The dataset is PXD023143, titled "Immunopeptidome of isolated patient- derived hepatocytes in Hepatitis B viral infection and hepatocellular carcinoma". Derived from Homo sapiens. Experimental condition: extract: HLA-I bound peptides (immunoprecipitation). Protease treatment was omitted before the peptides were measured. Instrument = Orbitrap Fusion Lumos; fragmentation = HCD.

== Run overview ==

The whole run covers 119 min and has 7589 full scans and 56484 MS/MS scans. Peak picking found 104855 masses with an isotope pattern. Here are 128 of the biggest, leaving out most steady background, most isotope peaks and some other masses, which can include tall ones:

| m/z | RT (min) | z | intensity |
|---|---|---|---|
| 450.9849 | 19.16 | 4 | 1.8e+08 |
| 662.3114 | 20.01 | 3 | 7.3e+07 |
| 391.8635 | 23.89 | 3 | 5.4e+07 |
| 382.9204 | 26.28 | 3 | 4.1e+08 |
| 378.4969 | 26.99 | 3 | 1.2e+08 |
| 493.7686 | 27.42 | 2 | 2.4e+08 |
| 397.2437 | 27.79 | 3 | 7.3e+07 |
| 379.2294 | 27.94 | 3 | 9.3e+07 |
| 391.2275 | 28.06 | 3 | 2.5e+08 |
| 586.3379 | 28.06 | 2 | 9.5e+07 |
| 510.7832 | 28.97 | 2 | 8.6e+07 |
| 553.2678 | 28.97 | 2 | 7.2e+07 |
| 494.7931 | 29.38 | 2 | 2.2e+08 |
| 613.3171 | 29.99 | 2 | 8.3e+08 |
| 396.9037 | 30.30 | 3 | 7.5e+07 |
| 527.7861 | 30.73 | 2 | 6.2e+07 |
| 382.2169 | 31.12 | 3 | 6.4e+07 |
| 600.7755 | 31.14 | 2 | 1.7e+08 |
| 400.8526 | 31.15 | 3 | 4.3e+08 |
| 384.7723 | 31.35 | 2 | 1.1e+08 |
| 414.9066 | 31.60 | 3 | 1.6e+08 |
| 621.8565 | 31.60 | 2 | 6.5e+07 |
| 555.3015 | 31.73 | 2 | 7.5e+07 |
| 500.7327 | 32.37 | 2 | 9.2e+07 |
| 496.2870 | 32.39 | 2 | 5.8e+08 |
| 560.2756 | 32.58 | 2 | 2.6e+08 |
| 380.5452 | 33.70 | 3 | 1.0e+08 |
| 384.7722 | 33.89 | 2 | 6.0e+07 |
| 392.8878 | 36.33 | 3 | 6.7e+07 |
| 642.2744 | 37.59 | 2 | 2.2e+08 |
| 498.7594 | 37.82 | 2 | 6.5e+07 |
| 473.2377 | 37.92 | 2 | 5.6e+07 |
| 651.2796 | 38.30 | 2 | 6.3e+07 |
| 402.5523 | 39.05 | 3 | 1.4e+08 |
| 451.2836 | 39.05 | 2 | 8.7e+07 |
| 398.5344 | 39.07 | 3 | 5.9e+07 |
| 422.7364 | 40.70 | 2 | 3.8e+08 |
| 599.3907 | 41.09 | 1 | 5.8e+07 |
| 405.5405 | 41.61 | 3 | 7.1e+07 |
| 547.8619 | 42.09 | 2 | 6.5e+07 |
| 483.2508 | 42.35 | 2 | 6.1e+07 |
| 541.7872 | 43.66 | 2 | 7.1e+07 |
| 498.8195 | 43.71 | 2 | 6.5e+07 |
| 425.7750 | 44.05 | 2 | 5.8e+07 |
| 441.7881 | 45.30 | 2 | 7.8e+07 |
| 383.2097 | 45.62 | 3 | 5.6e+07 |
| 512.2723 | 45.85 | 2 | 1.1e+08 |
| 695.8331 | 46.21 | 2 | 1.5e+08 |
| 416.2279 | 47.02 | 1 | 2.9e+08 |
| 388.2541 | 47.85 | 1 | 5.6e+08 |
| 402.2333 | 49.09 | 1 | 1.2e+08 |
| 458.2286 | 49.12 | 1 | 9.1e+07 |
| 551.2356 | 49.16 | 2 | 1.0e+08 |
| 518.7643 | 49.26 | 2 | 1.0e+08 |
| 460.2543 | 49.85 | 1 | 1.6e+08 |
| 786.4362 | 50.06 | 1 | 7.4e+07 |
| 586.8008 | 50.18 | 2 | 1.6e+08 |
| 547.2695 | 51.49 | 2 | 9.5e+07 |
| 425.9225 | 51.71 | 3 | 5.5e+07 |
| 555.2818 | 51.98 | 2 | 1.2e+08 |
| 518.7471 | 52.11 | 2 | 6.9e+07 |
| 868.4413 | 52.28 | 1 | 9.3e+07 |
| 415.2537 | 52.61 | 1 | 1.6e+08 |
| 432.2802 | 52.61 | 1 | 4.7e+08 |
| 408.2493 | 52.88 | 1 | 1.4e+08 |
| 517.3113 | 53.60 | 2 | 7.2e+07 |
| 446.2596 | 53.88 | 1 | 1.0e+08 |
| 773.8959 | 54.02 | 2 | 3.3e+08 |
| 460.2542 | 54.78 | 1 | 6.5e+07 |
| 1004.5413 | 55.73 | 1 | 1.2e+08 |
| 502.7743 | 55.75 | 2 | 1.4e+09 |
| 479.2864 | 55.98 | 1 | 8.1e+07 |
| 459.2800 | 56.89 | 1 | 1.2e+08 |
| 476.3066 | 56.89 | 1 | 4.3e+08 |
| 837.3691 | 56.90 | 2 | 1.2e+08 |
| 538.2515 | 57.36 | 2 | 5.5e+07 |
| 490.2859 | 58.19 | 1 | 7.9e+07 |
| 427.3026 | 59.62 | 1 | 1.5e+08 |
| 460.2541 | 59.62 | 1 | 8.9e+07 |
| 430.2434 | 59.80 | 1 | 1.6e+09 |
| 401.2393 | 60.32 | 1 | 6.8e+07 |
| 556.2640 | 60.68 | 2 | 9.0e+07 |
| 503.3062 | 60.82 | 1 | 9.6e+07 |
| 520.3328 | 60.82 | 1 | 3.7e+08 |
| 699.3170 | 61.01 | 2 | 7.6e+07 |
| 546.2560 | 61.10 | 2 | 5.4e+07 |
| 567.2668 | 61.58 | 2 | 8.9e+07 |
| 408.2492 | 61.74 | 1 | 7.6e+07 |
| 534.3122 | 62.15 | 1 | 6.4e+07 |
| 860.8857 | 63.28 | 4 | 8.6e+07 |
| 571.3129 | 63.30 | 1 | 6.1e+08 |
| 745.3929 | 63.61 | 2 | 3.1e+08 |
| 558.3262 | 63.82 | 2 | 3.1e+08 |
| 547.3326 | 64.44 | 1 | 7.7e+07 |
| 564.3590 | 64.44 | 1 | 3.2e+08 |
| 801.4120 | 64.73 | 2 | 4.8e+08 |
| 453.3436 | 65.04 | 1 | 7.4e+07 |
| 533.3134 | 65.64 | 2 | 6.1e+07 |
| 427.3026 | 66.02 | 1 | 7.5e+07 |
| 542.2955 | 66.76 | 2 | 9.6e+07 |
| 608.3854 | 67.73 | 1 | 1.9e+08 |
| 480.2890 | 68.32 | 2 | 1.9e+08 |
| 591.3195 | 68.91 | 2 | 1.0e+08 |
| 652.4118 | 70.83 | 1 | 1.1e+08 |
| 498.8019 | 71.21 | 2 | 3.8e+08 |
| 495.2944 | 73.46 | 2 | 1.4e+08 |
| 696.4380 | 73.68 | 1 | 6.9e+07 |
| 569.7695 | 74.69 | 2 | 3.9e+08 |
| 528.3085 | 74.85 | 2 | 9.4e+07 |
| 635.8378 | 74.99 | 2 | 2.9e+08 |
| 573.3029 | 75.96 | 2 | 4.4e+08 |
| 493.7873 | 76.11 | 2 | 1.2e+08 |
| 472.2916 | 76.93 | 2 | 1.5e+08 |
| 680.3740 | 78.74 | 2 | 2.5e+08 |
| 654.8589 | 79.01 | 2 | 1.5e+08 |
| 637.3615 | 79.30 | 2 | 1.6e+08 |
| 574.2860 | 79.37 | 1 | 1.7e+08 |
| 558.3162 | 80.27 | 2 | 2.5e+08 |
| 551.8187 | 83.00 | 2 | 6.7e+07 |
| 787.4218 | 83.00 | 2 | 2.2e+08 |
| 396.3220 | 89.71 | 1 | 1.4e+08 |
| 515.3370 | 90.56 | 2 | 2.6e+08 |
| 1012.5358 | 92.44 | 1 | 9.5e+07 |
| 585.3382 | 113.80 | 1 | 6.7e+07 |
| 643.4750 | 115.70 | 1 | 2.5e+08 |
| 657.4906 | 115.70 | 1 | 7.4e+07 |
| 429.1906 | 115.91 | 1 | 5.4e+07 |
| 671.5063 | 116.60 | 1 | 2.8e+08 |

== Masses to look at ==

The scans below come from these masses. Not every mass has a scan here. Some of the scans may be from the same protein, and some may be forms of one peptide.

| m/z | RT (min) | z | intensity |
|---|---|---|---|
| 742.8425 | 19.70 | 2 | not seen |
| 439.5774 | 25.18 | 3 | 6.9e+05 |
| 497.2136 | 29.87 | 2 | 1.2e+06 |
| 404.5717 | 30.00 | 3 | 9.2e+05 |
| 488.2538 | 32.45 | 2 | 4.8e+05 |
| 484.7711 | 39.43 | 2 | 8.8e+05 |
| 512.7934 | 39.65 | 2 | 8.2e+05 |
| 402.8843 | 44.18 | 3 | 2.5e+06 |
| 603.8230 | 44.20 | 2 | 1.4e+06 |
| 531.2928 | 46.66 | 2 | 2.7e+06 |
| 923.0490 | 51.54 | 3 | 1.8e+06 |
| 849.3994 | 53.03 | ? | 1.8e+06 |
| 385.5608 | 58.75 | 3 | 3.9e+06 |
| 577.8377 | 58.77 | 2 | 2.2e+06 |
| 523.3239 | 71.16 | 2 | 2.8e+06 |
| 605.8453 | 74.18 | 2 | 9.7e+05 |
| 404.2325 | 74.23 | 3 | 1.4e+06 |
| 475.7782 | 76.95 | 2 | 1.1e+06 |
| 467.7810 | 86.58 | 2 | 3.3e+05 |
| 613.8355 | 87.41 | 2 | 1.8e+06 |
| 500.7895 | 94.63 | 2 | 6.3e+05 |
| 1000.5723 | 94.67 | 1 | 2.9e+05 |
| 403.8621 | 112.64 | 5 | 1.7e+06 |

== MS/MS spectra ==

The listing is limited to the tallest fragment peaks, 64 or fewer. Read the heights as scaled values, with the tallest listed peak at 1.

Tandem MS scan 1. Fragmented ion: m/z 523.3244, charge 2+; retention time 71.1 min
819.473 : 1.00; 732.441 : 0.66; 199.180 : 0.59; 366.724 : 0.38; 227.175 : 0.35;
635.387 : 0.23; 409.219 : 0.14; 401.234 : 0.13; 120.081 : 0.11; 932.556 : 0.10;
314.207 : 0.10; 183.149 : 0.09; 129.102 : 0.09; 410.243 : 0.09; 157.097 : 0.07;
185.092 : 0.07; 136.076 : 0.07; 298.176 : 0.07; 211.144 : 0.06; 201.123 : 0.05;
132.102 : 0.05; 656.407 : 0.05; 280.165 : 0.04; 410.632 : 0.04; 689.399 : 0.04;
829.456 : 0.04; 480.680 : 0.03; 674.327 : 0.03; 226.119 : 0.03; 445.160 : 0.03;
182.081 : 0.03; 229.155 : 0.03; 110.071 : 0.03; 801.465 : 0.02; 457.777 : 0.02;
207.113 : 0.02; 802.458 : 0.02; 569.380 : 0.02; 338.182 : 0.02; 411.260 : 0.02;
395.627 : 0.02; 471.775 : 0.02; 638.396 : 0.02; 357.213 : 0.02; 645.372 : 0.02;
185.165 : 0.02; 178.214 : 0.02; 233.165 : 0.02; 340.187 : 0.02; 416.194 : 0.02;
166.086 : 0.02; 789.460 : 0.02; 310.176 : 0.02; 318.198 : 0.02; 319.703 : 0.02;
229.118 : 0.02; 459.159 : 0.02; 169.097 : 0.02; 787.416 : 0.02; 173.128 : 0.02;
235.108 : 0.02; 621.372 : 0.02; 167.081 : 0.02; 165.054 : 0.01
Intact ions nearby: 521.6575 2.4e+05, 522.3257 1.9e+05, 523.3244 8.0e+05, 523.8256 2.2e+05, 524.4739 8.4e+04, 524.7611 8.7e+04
Annotated peaks:
y1 182.081
y2 338.182
y3 409.219
y5 635.387
y5++ 318.198
y6 732.441
y6++ 366.724
y7 819.473
y7++ 410.243
y8 932.556
b2 227.175
b3 314.207
b4 411.260
y7-H2O 801.465
y7-H2O++ 401.234
y8-H2O++ 457.777
a2 199.180
int(SP-CO) 157.097
int(SP-H2O) 167.081
int(LS-CO) 173.128
int(PI-CO) 183.149
int(SP) 185.092
int(LS) 201.123
int(PI) 211.144
int(LSP-H2O) 280.165
int(LSP) 298.176
Imm-Y 136.076
Candidate sequences: {"LLSPILARY": "99%"}

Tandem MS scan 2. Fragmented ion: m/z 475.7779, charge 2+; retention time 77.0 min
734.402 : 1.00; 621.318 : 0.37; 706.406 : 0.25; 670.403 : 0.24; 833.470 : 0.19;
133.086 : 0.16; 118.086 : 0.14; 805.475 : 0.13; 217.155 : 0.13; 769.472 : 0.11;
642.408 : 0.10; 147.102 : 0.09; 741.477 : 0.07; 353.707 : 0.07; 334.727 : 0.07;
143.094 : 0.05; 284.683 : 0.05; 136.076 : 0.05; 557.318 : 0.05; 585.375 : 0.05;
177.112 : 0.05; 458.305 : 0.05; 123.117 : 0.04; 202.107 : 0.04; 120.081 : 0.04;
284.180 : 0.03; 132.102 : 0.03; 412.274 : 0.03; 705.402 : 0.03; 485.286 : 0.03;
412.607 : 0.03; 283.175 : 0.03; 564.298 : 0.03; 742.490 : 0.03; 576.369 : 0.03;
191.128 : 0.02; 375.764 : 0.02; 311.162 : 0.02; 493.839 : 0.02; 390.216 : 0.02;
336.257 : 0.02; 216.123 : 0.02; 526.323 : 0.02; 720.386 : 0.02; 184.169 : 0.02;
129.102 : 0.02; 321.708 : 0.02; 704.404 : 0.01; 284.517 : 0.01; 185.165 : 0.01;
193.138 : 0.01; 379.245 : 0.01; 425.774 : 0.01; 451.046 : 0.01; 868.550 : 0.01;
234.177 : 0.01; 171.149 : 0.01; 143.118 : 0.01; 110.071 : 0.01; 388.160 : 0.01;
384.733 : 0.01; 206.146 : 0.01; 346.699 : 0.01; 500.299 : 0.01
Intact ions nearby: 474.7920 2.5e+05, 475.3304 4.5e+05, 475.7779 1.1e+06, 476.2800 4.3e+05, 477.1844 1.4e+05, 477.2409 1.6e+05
Annotated peaks:
y1 118.086
y2 217.155
b4 564.298
b5 621.318
b5++ 311.162
b6 734.402
b7 833.470
b4-CH4SO 500.299
b5-CH4SO 557.318
b6-CH4SO 670.403
b7-CH4SO 769.472
a6 706.406
a7 805.475
Imm-F 120.081
Candidate sequences: {"M[+15.9949]RFLGLVV": "95%"}

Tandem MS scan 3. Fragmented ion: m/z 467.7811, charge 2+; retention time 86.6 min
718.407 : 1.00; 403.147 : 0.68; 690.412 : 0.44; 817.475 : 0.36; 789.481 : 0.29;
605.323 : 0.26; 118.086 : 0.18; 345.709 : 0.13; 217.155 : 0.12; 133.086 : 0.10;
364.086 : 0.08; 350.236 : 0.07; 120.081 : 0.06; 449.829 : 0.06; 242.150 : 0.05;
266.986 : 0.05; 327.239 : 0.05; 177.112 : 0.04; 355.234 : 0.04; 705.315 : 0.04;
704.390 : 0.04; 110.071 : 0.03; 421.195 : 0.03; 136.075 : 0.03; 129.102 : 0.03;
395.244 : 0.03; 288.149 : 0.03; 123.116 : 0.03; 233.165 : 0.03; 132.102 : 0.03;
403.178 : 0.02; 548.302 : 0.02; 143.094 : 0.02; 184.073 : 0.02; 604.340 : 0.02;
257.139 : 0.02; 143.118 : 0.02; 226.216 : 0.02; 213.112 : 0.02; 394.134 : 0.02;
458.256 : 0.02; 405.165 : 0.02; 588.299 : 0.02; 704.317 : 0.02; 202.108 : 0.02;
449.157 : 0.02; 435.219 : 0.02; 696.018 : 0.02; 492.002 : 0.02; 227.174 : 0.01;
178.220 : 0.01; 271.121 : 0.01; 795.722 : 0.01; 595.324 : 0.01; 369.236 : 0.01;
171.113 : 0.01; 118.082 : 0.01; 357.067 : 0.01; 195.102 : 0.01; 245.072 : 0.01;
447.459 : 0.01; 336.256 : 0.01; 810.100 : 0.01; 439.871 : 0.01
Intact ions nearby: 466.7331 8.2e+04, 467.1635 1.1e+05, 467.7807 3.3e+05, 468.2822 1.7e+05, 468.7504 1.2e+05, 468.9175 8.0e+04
Against scan 2, the neutral mass is about 15.99 Da lighter. The peaks in common include that scan's y1 and y2. Shifted by that mass: that scan's b4 to 548.302, b5 to 605.323, b6 to 718.407, b7 to 817.475.
Annotated peaks:
y1 118.086
y2 217.155
b2 288.149
b3 435.219
b4 548.302
b5 605.323
b6 718.407
b7 817.475
b2-NH3 271.121
b5-NH3 588.299
a6 690.412
a7 789.481
int(LG-CO) 143.118
int(LG) 171.113
Imm-F 120.081
Candidate sequences: {"MRFLGLVV": "98%"}

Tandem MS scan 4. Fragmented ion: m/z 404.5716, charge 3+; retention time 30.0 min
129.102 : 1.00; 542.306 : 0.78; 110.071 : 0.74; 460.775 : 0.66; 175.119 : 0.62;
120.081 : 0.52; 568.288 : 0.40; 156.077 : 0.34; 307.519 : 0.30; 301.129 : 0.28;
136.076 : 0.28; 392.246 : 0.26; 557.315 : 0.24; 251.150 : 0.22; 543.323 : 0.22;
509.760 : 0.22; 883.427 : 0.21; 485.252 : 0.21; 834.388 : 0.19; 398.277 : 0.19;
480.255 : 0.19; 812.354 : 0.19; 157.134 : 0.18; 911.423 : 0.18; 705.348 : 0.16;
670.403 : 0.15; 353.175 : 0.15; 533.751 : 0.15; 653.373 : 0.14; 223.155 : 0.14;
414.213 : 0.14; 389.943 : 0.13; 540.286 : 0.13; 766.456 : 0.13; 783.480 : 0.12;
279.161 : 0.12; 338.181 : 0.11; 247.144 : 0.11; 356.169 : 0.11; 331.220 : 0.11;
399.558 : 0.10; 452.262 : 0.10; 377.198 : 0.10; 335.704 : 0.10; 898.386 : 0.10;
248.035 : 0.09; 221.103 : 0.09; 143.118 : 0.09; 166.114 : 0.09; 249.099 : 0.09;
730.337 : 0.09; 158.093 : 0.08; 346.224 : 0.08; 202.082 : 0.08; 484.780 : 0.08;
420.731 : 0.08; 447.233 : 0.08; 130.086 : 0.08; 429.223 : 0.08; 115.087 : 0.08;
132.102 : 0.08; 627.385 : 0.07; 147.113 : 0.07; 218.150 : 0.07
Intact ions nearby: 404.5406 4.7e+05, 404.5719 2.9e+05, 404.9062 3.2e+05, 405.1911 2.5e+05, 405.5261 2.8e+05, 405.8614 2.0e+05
Annotated peaks:
y1 175.119
y2 331.220
y2++ 166.114
y4 557.315
y4++ 279.161
y5 670.403
y5++ 335.704
y6 783.480
y6++ 392.246
y7++ 460.775
y7+++ 307.519
b3 429.223
b4 542.306
y1-NH3 158.093
y4-NH3 540.286
y5-NH3 653.373
y6-NH3 766.456
y7-NH3++ 452.262
int(YHL) 414.213
Imm-H 110.071
Imm-Y 136.076
Candidate sequences: {"KYHLLPERR": "99%"}

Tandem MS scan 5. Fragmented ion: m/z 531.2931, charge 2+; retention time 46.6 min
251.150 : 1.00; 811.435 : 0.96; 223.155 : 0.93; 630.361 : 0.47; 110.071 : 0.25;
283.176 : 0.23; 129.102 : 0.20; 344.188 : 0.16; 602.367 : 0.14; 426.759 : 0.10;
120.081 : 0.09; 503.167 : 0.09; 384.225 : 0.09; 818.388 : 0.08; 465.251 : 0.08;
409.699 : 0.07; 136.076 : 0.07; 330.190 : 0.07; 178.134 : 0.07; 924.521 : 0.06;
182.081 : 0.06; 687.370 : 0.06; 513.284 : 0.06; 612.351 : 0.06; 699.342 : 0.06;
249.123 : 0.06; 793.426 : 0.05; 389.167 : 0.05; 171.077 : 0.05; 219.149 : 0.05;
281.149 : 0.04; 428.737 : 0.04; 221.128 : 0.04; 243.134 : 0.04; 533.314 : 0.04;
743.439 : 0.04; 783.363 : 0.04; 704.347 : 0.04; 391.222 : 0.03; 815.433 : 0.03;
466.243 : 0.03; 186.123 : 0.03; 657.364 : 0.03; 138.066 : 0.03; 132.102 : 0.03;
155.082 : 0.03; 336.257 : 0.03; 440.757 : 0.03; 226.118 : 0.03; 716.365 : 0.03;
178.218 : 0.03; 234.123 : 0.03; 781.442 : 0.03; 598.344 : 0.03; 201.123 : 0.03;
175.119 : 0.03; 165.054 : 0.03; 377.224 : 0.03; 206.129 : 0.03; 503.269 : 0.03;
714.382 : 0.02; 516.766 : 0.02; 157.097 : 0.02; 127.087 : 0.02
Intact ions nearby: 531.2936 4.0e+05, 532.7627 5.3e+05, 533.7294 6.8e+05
Annotated peaks:
y1 182.081
y2 281.149
y5 657.364
y6 714.382
y7 811.435
y8 924.521
b2 251.150
b5 533.314
b7 781.442
b7++ 391.222
b8++ 440.757
y7-H2O 793.426
b3-H2O 330.190
a2 223.155
int(PG-CO) 127.087
int(PG) 155.082
int(GK) 186.123
int(TF-CO) 221.128
int(TF) 249.123
int(PGK) 283.176
int(PGKT) 384.225
int(PGKTFV) 630.361
Imm-H 110.071
Imm-F 120.081
Imm-Y 136.076
Candidate sequences: {"HLPGKTFVY": "99%"}

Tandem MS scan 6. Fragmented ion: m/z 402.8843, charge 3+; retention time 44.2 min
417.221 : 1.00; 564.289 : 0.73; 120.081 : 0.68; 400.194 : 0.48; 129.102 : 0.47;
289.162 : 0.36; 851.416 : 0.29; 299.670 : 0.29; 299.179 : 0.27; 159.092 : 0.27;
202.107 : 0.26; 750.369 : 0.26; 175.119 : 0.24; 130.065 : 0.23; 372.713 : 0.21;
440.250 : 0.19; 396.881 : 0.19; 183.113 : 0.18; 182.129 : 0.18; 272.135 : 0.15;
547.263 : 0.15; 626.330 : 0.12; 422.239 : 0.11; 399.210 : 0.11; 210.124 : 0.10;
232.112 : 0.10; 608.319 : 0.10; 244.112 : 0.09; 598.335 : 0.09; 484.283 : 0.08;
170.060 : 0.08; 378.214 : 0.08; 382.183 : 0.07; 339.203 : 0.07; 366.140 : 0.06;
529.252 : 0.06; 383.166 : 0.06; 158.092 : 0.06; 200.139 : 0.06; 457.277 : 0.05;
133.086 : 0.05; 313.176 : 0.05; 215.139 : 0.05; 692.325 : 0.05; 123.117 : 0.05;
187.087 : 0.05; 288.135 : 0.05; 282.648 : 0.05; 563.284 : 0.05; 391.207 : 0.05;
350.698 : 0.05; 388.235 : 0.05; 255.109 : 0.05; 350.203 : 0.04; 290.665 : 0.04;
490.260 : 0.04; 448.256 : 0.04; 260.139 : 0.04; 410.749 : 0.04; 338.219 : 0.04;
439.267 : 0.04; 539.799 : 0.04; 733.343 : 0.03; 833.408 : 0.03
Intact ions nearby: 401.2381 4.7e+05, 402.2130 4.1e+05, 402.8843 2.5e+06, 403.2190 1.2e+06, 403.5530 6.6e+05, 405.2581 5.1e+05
Annotated peaks:
y1 175.119
y2 289.162
y3 417.221
y4 564.289
y4++ 282.648
y5 750.369
y6 851.416
y7++ 490.260
y8++ 539.799
b4 457.277
y1-NH3 158.092
y2-NH3 272.135
y3-H2O 399.210
y3-NH3 400.194
y4-NH3 547.263
y5-NH3 733.343
y6-H2O 833.408
b2-H2O 210.124
b3-H2O 338.219
b3-NH3 339.203
b4-H2O 439.267
b4-NH3 440.250
b5-NH3 626.330
b5-H2O++ 313.176
a2 200.139
parent-H2O+++ 396.881
int(TW-CO) 260.139
int(TW) 288.135
Imm-F 120.081
Imm-W 159.092
Candidate sequences: {"QVKTWFQNR": "99%"}

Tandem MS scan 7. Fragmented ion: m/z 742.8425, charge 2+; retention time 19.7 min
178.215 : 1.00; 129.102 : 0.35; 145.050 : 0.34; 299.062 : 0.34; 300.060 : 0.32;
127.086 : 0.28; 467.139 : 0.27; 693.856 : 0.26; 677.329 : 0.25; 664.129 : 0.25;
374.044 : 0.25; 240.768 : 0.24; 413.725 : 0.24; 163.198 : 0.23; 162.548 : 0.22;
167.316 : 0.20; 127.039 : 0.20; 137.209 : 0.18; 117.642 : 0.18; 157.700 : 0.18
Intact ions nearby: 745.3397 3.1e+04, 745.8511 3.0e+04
Annotated peaks: -
Candidate sequences: unidentified

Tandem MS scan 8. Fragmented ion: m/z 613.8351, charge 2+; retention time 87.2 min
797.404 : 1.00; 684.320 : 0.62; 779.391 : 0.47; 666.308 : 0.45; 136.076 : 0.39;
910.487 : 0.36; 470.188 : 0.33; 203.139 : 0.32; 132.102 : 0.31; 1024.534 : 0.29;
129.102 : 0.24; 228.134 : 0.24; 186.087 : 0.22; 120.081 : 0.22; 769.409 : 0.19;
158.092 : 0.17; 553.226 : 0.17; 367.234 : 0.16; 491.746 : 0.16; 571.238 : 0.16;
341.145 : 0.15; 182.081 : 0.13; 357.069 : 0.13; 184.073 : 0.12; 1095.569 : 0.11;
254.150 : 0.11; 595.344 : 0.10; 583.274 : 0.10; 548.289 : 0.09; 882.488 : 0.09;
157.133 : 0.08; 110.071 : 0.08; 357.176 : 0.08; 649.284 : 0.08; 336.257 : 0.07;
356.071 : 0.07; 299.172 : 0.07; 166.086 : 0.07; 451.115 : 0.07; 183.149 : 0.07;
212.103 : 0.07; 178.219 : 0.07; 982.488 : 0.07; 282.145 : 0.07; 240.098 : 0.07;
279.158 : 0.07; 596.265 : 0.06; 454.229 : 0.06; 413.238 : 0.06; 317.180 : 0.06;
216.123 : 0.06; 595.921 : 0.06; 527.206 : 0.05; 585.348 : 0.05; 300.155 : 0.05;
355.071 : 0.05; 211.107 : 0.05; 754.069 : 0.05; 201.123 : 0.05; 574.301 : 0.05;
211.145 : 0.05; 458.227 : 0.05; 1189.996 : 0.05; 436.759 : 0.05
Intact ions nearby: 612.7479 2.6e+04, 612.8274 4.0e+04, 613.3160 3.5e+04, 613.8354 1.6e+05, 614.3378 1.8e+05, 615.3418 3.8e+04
Annotated peaks:
y1 132.102
y2 203.139
y3 317.180
b2 211.145
b4 454.229
b5 583.274
b6 684.320
b7 797.404
b8 910.487
b9 1024.534
b10 1095.569
y3-H2O 299.172
y3-NH3 300.155
y4-NH3 413.238
b6-H2O 666.308
b7-H2O 779.391
a2 183.149
a7 769.409
a8 882.488
int(NA-CO) 158.092
int(NA) 186.087
int(PN) 212.103
int(LN) 228.134
int(PNE) 341.145
int(PNEE) 470.188
int(PNEET) 571.238
Candidate sequences: {"IPNEETILNAL": "85%", "PNEETILNALL": "10%"}
More than one sequence is compatible with the scan.

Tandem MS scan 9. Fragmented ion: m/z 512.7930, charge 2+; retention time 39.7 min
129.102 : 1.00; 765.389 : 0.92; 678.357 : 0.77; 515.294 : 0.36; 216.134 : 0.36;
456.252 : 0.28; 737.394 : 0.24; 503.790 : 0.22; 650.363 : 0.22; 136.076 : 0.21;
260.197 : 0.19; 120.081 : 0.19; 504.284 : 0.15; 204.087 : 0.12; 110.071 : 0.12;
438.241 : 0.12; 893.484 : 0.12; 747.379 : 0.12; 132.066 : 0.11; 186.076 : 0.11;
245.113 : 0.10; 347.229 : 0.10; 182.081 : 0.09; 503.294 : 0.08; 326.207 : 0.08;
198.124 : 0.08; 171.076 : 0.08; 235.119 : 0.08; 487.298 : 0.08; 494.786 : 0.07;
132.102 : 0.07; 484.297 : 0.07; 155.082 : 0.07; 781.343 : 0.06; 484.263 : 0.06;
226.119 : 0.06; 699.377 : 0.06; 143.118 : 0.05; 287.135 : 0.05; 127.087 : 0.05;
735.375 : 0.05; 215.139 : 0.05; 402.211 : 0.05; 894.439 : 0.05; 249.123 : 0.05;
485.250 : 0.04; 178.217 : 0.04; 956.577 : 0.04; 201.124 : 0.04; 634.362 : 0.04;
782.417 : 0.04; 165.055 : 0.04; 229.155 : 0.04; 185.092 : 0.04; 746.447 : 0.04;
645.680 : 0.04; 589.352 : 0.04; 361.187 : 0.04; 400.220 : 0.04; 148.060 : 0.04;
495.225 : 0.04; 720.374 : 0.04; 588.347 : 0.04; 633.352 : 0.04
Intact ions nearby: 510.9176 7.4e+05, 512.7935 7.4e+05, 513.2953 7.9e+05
Annotated peaks:
y1 132.102
y2 260.197
y3 347.229
b4 402.211
b5 515.294
b6 678.357
b7 765.389
b8 893.484
b7-H2O 747.379
b8-H2O++ 438.241
a5 487.298
a6 650.363
a7 737.394
parent-H2O++ 503.790
parent-NH3++ 504.284
int(SK-H2O) 198.124
int(SI) 201.124
int(SK) 216.134
Imm-Y 136.076
Candidate sequences: {"RASSIYSKL": "98%"}

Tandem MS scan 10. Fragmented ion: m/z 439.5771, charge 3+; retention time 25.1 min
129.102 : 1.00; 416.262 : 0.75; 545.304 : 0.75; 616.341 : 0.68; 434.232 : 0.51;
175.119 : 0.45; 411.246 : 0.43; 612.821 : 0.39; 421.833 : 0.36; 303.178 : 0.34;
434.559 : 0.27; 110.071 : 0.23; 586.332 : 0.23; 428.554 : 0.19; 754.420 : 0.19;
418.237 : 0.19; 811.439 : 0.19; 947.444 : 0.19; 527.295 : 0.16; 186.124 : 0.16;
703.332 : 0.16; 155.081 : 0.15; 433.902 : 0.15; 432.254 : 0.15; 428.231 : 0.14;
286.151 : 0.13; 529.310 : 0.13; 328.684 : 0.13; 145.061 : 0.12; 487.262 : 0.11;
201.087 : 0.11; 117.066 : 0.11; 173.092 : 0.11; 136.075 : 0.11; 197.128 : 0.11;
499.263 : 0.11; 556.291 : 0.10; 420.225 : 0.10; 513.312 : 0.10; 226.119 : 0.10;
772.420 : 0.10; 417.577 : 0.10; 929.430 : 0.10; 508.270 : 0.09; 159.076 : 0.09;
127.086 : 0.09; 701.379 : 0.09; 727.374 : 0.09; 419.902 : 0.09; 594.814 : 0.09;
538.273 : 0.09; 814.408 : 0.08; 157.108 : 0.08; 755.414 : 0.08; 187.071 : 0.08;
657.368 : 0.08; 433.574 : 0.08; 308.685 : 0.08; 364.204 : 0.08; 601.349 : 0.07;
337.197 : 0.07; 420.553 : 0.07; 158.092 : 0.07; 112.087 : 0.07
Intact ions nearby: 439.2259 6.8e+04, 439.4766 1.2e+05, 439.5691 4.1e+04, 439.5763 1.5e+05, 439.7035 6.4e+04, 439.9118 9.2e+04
Annotated peaks:
y1 175.119
y2 303.178
y3 416.262
y4 545.304
y5 616.341
y8 947.444
y9++ 538.273
y10++ 594.814
b6 701.379
b7 772.420
y1-H2O 157.108
y1-NH3 158.092
y2-NH3 286.151
y4-H2O 527.295
y6-H2O 727.374
y7-H2O 814.408
y8-H2O 929.430
b9-NH3++ 499.263
parent-H2O+++ 433.574
parent-NH3+++ 433.902
Imm-R-NH3 112.087
Candidate sequences: {"KLKDSEAELQR": "99%"}

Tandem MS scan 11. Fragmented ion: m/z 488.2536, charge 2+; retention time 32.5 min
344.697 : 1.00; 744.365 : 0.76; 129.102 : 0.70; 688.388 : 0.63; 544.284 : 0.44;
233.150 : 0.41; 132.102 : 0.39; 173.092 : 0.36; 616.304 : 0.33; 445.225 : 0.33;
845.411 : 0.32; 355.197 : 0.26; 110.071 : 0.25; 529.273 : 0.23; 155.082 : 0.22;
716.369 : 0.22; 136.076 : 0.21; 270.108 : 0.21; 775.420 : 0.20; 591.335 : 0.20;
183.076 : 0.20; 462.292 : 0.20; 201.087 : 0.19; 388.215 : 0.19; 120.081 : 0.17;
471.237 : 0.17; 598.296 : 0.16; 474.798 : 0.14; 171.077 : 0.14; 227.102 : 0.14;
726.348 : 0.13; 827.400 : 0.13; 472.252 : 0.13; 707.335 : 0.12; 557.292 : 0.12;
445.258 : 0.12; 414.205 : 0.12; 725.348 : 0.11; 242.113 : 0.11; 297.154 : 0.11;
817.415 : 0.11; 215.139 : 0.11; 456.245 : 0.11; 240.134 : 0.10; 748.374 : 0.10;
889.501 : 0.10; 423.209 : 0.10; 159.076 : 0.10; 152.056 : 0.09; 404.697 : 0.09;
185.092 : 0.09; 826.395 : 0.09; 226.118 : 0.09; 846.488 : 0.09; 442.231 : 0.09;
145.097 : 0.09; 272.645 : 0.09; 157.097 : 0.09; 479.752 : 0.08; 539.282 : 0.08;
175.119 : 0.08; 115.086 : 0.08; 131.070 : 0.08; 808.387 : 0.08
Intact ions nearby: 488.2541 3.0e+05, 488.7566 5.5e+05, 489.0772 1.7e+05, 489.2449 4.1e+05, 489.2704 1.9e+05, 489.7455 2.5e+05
Annotated peaks:
y1 132.102
y2 233.150
y4 462.292
y5 591.335
y6 688.388
y6++ 344.697
y7 775.420
y7++ 388.215
b2 201.087
y2-H2O 215.139
b2-H2O 183.076
b3-H2O 270.108
b7-H2O 725.348
b8-H2O 826.395
a2 173.092
int(PEK) 355.197
int(SPEK) 442.231
int(PEKT) 456.245
int(PEKTT) 557.292
Candidate sequences: {"EASPEKTTL": "99%"}

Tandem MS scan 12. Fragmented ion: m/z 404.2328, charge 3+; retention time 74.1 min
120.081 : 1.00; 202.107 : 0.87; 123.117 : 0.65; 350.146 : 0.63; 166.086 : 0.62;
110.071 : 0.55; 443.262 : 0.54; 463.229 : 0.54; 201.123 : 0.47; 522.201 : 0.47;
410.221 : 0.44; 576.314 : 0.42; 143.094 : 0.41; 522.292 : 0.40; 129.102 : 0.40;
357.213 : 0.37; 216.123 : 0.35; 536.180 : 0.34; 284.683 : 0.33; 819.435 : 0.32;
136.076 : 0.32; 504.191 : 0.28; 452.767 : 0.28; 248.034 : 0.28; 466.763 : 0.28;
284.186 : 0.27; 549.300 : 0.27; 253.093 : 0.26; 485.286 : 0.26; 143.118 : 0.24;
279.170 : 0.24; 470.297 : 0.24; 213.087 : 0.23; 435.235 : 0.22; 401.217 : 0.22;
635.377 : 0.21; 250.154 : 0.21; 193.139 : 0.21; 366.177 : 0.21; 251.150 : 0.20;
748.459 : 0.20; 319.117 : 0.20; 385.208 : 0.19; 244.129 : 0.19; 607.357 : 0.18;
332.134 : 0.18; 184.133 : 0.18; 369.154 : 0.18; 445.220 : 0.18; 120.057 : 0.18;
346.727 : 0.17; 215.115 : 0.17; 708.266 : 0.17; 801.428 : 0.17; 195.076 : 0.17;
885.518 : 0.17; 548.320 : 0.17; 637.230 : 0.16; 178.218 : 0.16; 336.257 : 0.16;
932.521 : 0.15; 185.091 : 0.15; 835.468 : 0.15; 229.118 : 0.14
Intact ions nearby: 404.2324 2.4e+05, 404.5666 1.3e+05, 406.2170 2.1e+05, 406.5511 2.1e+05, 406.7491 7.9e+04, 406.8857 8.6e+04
Annotated peaks:
y1 166.086
y2 279.170
y4 522.292
y5 635.377
y6 748.459
y7 885.518
y7++ 443.262
y9++ 549.300
b4 463.229
b5 576.314
b8 932.521
b8++ 466.763
b4-H2O 445.220
a4 435.235
a5 548.320
int(PDH) 350.146
int(IKD) 357.213
int(DHL) 366.177
int(LIKD) 470.297
Imm-H 110.071
Imm-F 120.081
Candidate sequences: {"LPDHLIKDLF": "99%"}

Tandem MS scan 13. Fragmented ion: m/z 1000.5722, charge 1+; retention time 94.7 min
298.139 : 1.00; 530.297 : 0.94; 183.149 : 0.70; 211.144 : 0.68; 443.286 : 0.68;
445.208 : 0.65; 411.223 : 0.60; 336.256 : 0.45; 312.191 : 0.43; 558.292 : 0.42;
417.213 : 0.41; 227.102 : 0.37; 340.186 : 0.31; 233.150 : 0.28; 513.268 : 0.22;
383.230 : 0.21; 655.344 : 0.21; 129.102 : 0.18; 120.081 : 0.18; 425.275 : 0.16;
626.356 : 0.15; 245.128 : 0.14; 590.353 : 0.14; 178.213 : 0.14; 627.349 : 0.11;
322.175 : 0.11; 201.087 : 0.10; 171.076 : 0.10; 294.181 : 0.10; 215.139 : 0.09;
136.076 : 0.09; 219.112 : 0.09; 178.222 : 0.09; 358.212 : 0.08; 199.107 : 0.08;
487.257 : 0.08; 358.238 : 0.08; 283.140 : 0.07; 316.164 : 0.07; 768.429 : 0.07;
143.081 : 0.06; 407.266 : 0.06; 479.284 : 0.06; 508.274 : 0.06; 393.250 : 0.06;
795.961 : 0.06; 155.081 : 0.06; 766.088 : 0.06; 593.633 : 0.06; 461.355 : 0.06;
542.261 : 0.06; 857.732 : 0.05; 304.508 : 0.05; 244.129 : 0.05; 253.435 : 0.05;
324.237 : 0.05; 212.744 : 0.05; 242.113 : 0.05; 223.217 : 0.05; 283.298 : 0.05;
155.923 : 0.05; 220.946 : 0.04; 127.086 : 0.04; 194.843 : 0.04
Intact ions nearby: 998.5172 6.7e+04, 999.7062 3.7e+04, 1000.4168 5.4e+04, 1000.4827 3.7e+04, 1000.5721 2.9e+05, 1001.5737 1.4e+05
Annotated peaks:
y2 233.150
y4 443.286
y5 590.353
b2 211.144
b3 340.186
b4 411.223
b5 558.292
b6 655.344
b7 768.429
y2-H2O 215.139
y4-H2O 425.275
a2 183.149
a3 312.191
a4 383.230
a5 530.297
a6 627.349
int(PEA) 298.139
int(AFP) 316.164
int(FPI) 358.212
int(PEAF) 445.208
int(PEAFP) 542.261
Imm-F 120.081
Candidate sequences: {"LPEAFPITL": "99%"}

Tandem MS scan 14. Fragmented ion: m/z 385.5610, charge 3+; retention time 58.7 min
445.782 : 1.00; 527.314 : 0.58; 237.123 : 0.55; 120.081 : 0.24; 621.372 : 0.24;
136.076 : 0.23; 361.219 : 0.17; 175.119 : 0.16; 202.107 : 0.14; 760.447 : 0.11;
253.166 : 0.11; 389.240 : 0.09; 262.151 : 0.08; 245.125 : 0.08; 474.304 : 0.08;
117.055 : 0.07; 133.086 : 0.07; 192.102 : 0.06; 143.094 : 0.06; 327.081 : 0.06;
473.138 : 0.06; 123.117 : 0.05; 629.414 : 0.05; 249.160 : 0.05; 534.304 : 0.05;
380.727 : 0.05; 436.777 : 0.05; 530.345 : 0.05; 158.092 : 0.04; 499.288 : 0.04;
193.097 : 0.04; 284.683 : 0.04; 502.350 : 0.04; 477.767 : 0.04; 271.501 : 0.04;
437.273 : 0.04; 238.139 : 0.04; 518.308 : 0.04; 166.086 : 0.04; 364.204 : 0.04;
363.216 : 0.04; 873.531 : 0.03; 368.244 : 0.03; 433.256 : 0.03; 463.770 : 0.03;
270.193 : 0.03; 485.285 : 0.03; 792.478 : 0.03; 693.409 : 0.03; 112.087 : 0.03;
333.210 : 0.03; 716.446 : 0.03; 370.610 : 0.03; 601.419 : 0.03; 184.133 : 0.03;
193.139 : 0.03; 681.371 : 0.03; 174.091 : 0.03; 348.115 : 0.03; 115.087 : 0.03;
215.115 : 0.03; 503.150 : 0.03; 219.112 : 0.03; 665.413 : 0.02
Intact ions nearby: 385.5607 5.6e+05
Annotated peaks:
y1 175.119
y2 262.151
y3 361.219
y4 474.304
y5 621.372
y6++ 389.240
y7++ 445.782
y8++ 527.314
b4 534.304
b5 681.371
y1-NH3 158.092
y2-NH3 245.125
y6-NH3 760.447
y6-NH3++ 380.727
y7-NH3 873.531
y7-H2O++ 436.777
y7-NH3++ 437.273
y8-H2O++ 518.308
a2 237.123
int(LR) 270.193
int(YLR) 433.256
int(LRFI) 530.345
Imm-R-NH3 112.087
Imm-F 120.081
Imm-Y 136.076
Candidate sequences: {"TYLRFIVSR": "99%"}

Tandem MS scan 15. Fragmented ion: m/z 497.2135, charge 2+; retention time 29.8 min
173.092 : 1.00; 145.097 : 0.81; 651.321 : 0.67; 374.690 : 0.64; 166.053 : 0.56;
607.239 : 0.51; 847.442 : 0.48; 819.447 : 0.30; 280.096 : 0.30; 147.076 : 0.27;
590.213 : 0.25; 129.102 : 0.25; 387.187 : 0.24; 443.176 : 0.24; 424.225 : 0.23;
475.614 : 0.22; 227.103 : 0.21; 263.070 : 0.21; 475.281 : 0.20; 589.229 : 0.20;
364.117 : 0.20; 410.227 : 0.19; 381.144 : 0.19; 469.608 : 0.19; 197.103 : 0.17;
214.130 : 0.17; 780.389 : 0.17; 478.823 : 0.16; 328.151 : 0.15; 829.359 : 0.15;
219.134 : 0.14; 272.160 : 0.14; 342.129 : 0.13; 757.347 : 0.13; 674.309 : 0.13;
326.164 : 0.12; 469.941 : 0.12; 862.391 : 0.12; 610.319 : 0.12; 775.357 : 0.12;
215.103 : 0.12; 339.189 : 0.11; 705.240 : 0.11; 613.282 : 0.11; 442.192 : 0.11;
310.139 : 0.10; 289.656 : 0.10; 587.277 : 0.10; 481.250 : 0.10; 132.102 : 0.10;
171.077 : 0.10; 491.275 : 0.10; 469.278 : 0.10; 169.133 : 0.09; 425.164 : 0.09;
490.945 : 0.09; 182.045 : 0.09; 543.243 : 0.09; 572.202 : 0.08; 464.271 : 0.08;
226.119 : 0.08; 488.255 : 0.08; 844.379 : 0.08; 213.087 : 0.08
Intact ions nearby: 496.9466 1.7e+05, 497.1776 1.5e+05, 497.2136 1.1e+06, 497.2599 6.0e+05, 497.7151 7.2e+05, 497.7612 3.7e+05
Annotated peaks:
y1 166.053
y2 280.096
y3 381.144
y5 607.239
b2 173.092
b3 272.160
b4 387.187
b6 613.282
y2-NH3 263.070
y3-NH3 364.117
y5-CH4SO 543.243
y5-H2O 589.229
y5-NH3 590.213
y6-NH3 705.240
a2 145.097
int(PET-H2O) 310.139
int(PET) 328.151
int(DPE) 342.129
int(PETN) 442.192
int(DPET) 443.176
Candidate sequences: {"TAVDPETNM[+15.9949]": "99%"}

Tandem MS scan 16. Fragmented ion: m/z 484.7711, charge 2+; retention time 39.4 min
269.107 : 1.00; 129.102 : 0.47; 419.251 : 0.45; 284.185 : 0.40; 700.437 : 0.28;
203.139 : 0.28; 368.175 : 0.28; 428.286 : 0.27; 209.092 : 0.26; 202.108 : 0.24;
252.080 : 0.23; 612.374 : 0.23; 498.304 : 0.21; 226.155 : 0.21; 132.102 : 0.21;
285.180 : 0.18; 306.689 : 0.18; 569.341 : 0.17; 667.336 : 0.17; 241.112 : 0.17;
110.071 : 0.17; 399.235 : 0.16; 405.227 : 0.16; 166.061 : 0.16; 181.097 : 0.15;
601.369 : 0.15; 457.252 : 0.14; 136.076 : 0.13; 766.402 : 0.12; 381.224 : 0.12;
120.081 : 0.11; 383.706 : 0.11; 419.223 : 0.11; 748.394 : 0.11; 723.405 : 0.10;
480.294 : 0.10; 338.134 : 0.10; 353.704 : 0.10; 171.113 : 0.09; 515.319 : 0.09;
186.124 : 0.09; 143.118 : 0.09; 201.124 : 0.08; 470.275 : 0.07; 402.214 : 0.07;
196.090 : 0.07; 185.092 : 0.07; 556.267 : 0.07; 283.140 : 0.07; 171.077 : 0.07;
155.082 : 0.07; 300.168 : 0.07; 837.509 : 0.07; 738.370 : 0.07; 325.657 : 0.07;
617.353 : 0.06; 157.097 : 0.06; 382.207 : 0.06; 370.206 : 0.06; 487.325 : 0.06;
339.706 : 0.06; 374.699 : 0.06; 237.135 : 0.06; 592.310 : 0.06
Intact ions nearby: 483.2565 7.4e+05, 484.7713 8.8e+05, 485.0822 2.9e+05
Annotated peaks:
y1 132.102
y2 203.139
y5 487.325
y6 601.369
y7 700.437
y8++ 419.251
b2 269.107
b3 368.175
b6 667.336
b7 766.402
b7++ 383.706
b8++ 419.223
b6-NH3++ 325.657
b7-H2O 748.394
b7-H2O++ 374.699
a2 241.112
int(NGK) 300.168
int(VNGK) 399.235
Imm-H 110.071
Candidate sequences: {"MHVNGKVAL": "99%"}

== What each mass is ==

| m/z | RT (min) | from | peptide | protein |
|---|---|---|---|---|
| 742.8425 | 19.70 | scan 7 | unassigned | - |
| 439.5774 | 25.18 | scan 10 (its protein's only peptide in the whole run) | KLKDSEAELQR | SEPTIN7 (rests on one peptide) |
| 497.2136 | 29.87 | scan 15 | TAVDPETNM[+15.9949] | LIPA |
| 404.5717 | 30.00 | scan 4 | KYHLLPERR | KLHL5 (or a close relative) |
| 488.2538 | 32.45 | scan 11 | EASPEKTTL | CEP350 |
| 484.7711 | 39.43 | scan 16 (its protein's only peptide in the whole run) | MHVNGKVAL | HPGD (rests on one peptide) |
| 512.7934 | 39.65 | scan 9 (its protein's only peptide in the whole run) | RASSIYSKL | RASGRP1 (rests on one peptide) |
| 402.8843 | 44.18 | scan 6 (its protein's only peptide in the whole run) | QVKTWFQNR | HHEX (or a close relative) (rests on one peptide) |
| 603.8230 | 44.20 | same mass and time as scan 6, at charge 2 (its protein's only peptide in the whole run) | QVKTWFQNR | HHEX (or a close relative) (rests on one peptide) |
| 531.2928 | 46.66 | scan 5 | HLPGKTFVY | VCPIP1 |
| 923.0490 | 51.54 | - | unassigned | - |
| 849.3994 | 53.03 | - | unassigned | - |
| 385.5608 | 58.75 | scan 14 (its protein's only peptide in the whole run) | TYLRFIVSR | ZMYND11 (rests on one peptide) |
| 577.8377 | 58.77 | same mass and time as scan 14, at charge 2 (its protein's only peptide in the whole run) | TYLRFIVSR | ZMYND11 (rests on one peptide) |
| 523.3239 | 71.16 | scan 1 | LLSPILARY | VCPIP1 |
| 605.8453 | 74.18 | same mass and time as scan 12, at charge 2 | LPDHLIKDLF | LIPA |
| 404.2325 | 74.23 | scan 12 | LPDHLIKDLF | LIPA |
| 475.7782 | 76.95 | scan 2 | M[+15.9949]RFLGLVV | LIPA |
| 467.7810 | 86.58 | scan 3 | MRFLGLVV | LIPA |
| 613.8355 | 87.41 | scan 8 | IPNEETILNAL | KLHL5 |
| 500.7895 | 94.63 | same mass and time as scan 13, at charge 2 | LPEAFPITL | VCPIP1 |
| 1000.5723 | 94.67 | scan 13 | LPEAFPITL | VCPIP1 |
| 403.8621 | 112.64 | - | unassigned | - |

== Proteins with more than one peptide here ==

- Scans 1, 5 and 13: 3 peptides of Deubiquitinating protein VCPIP1 (VCPIP1, Q96JH7). These scans cover residues 129-137, 588-596 and 944-952 of its 1222 residues.
- Scans 2, 3, 12 and 15: 3 peptides of Lysosomal acid lipase/cholesteryl ester hydrolase (LIPA, P38571). These scans cover residues 3-10, 27-35 and 219-228 of its 399 residues.
- Scans 4 and 8: 2 peptides of Kelch-like protein 5 (KLHL5, Q96PQ7). These scans cover residues 377-387 and 443-451 of its 755 residues. 1 of the peptides could also come from a close relative.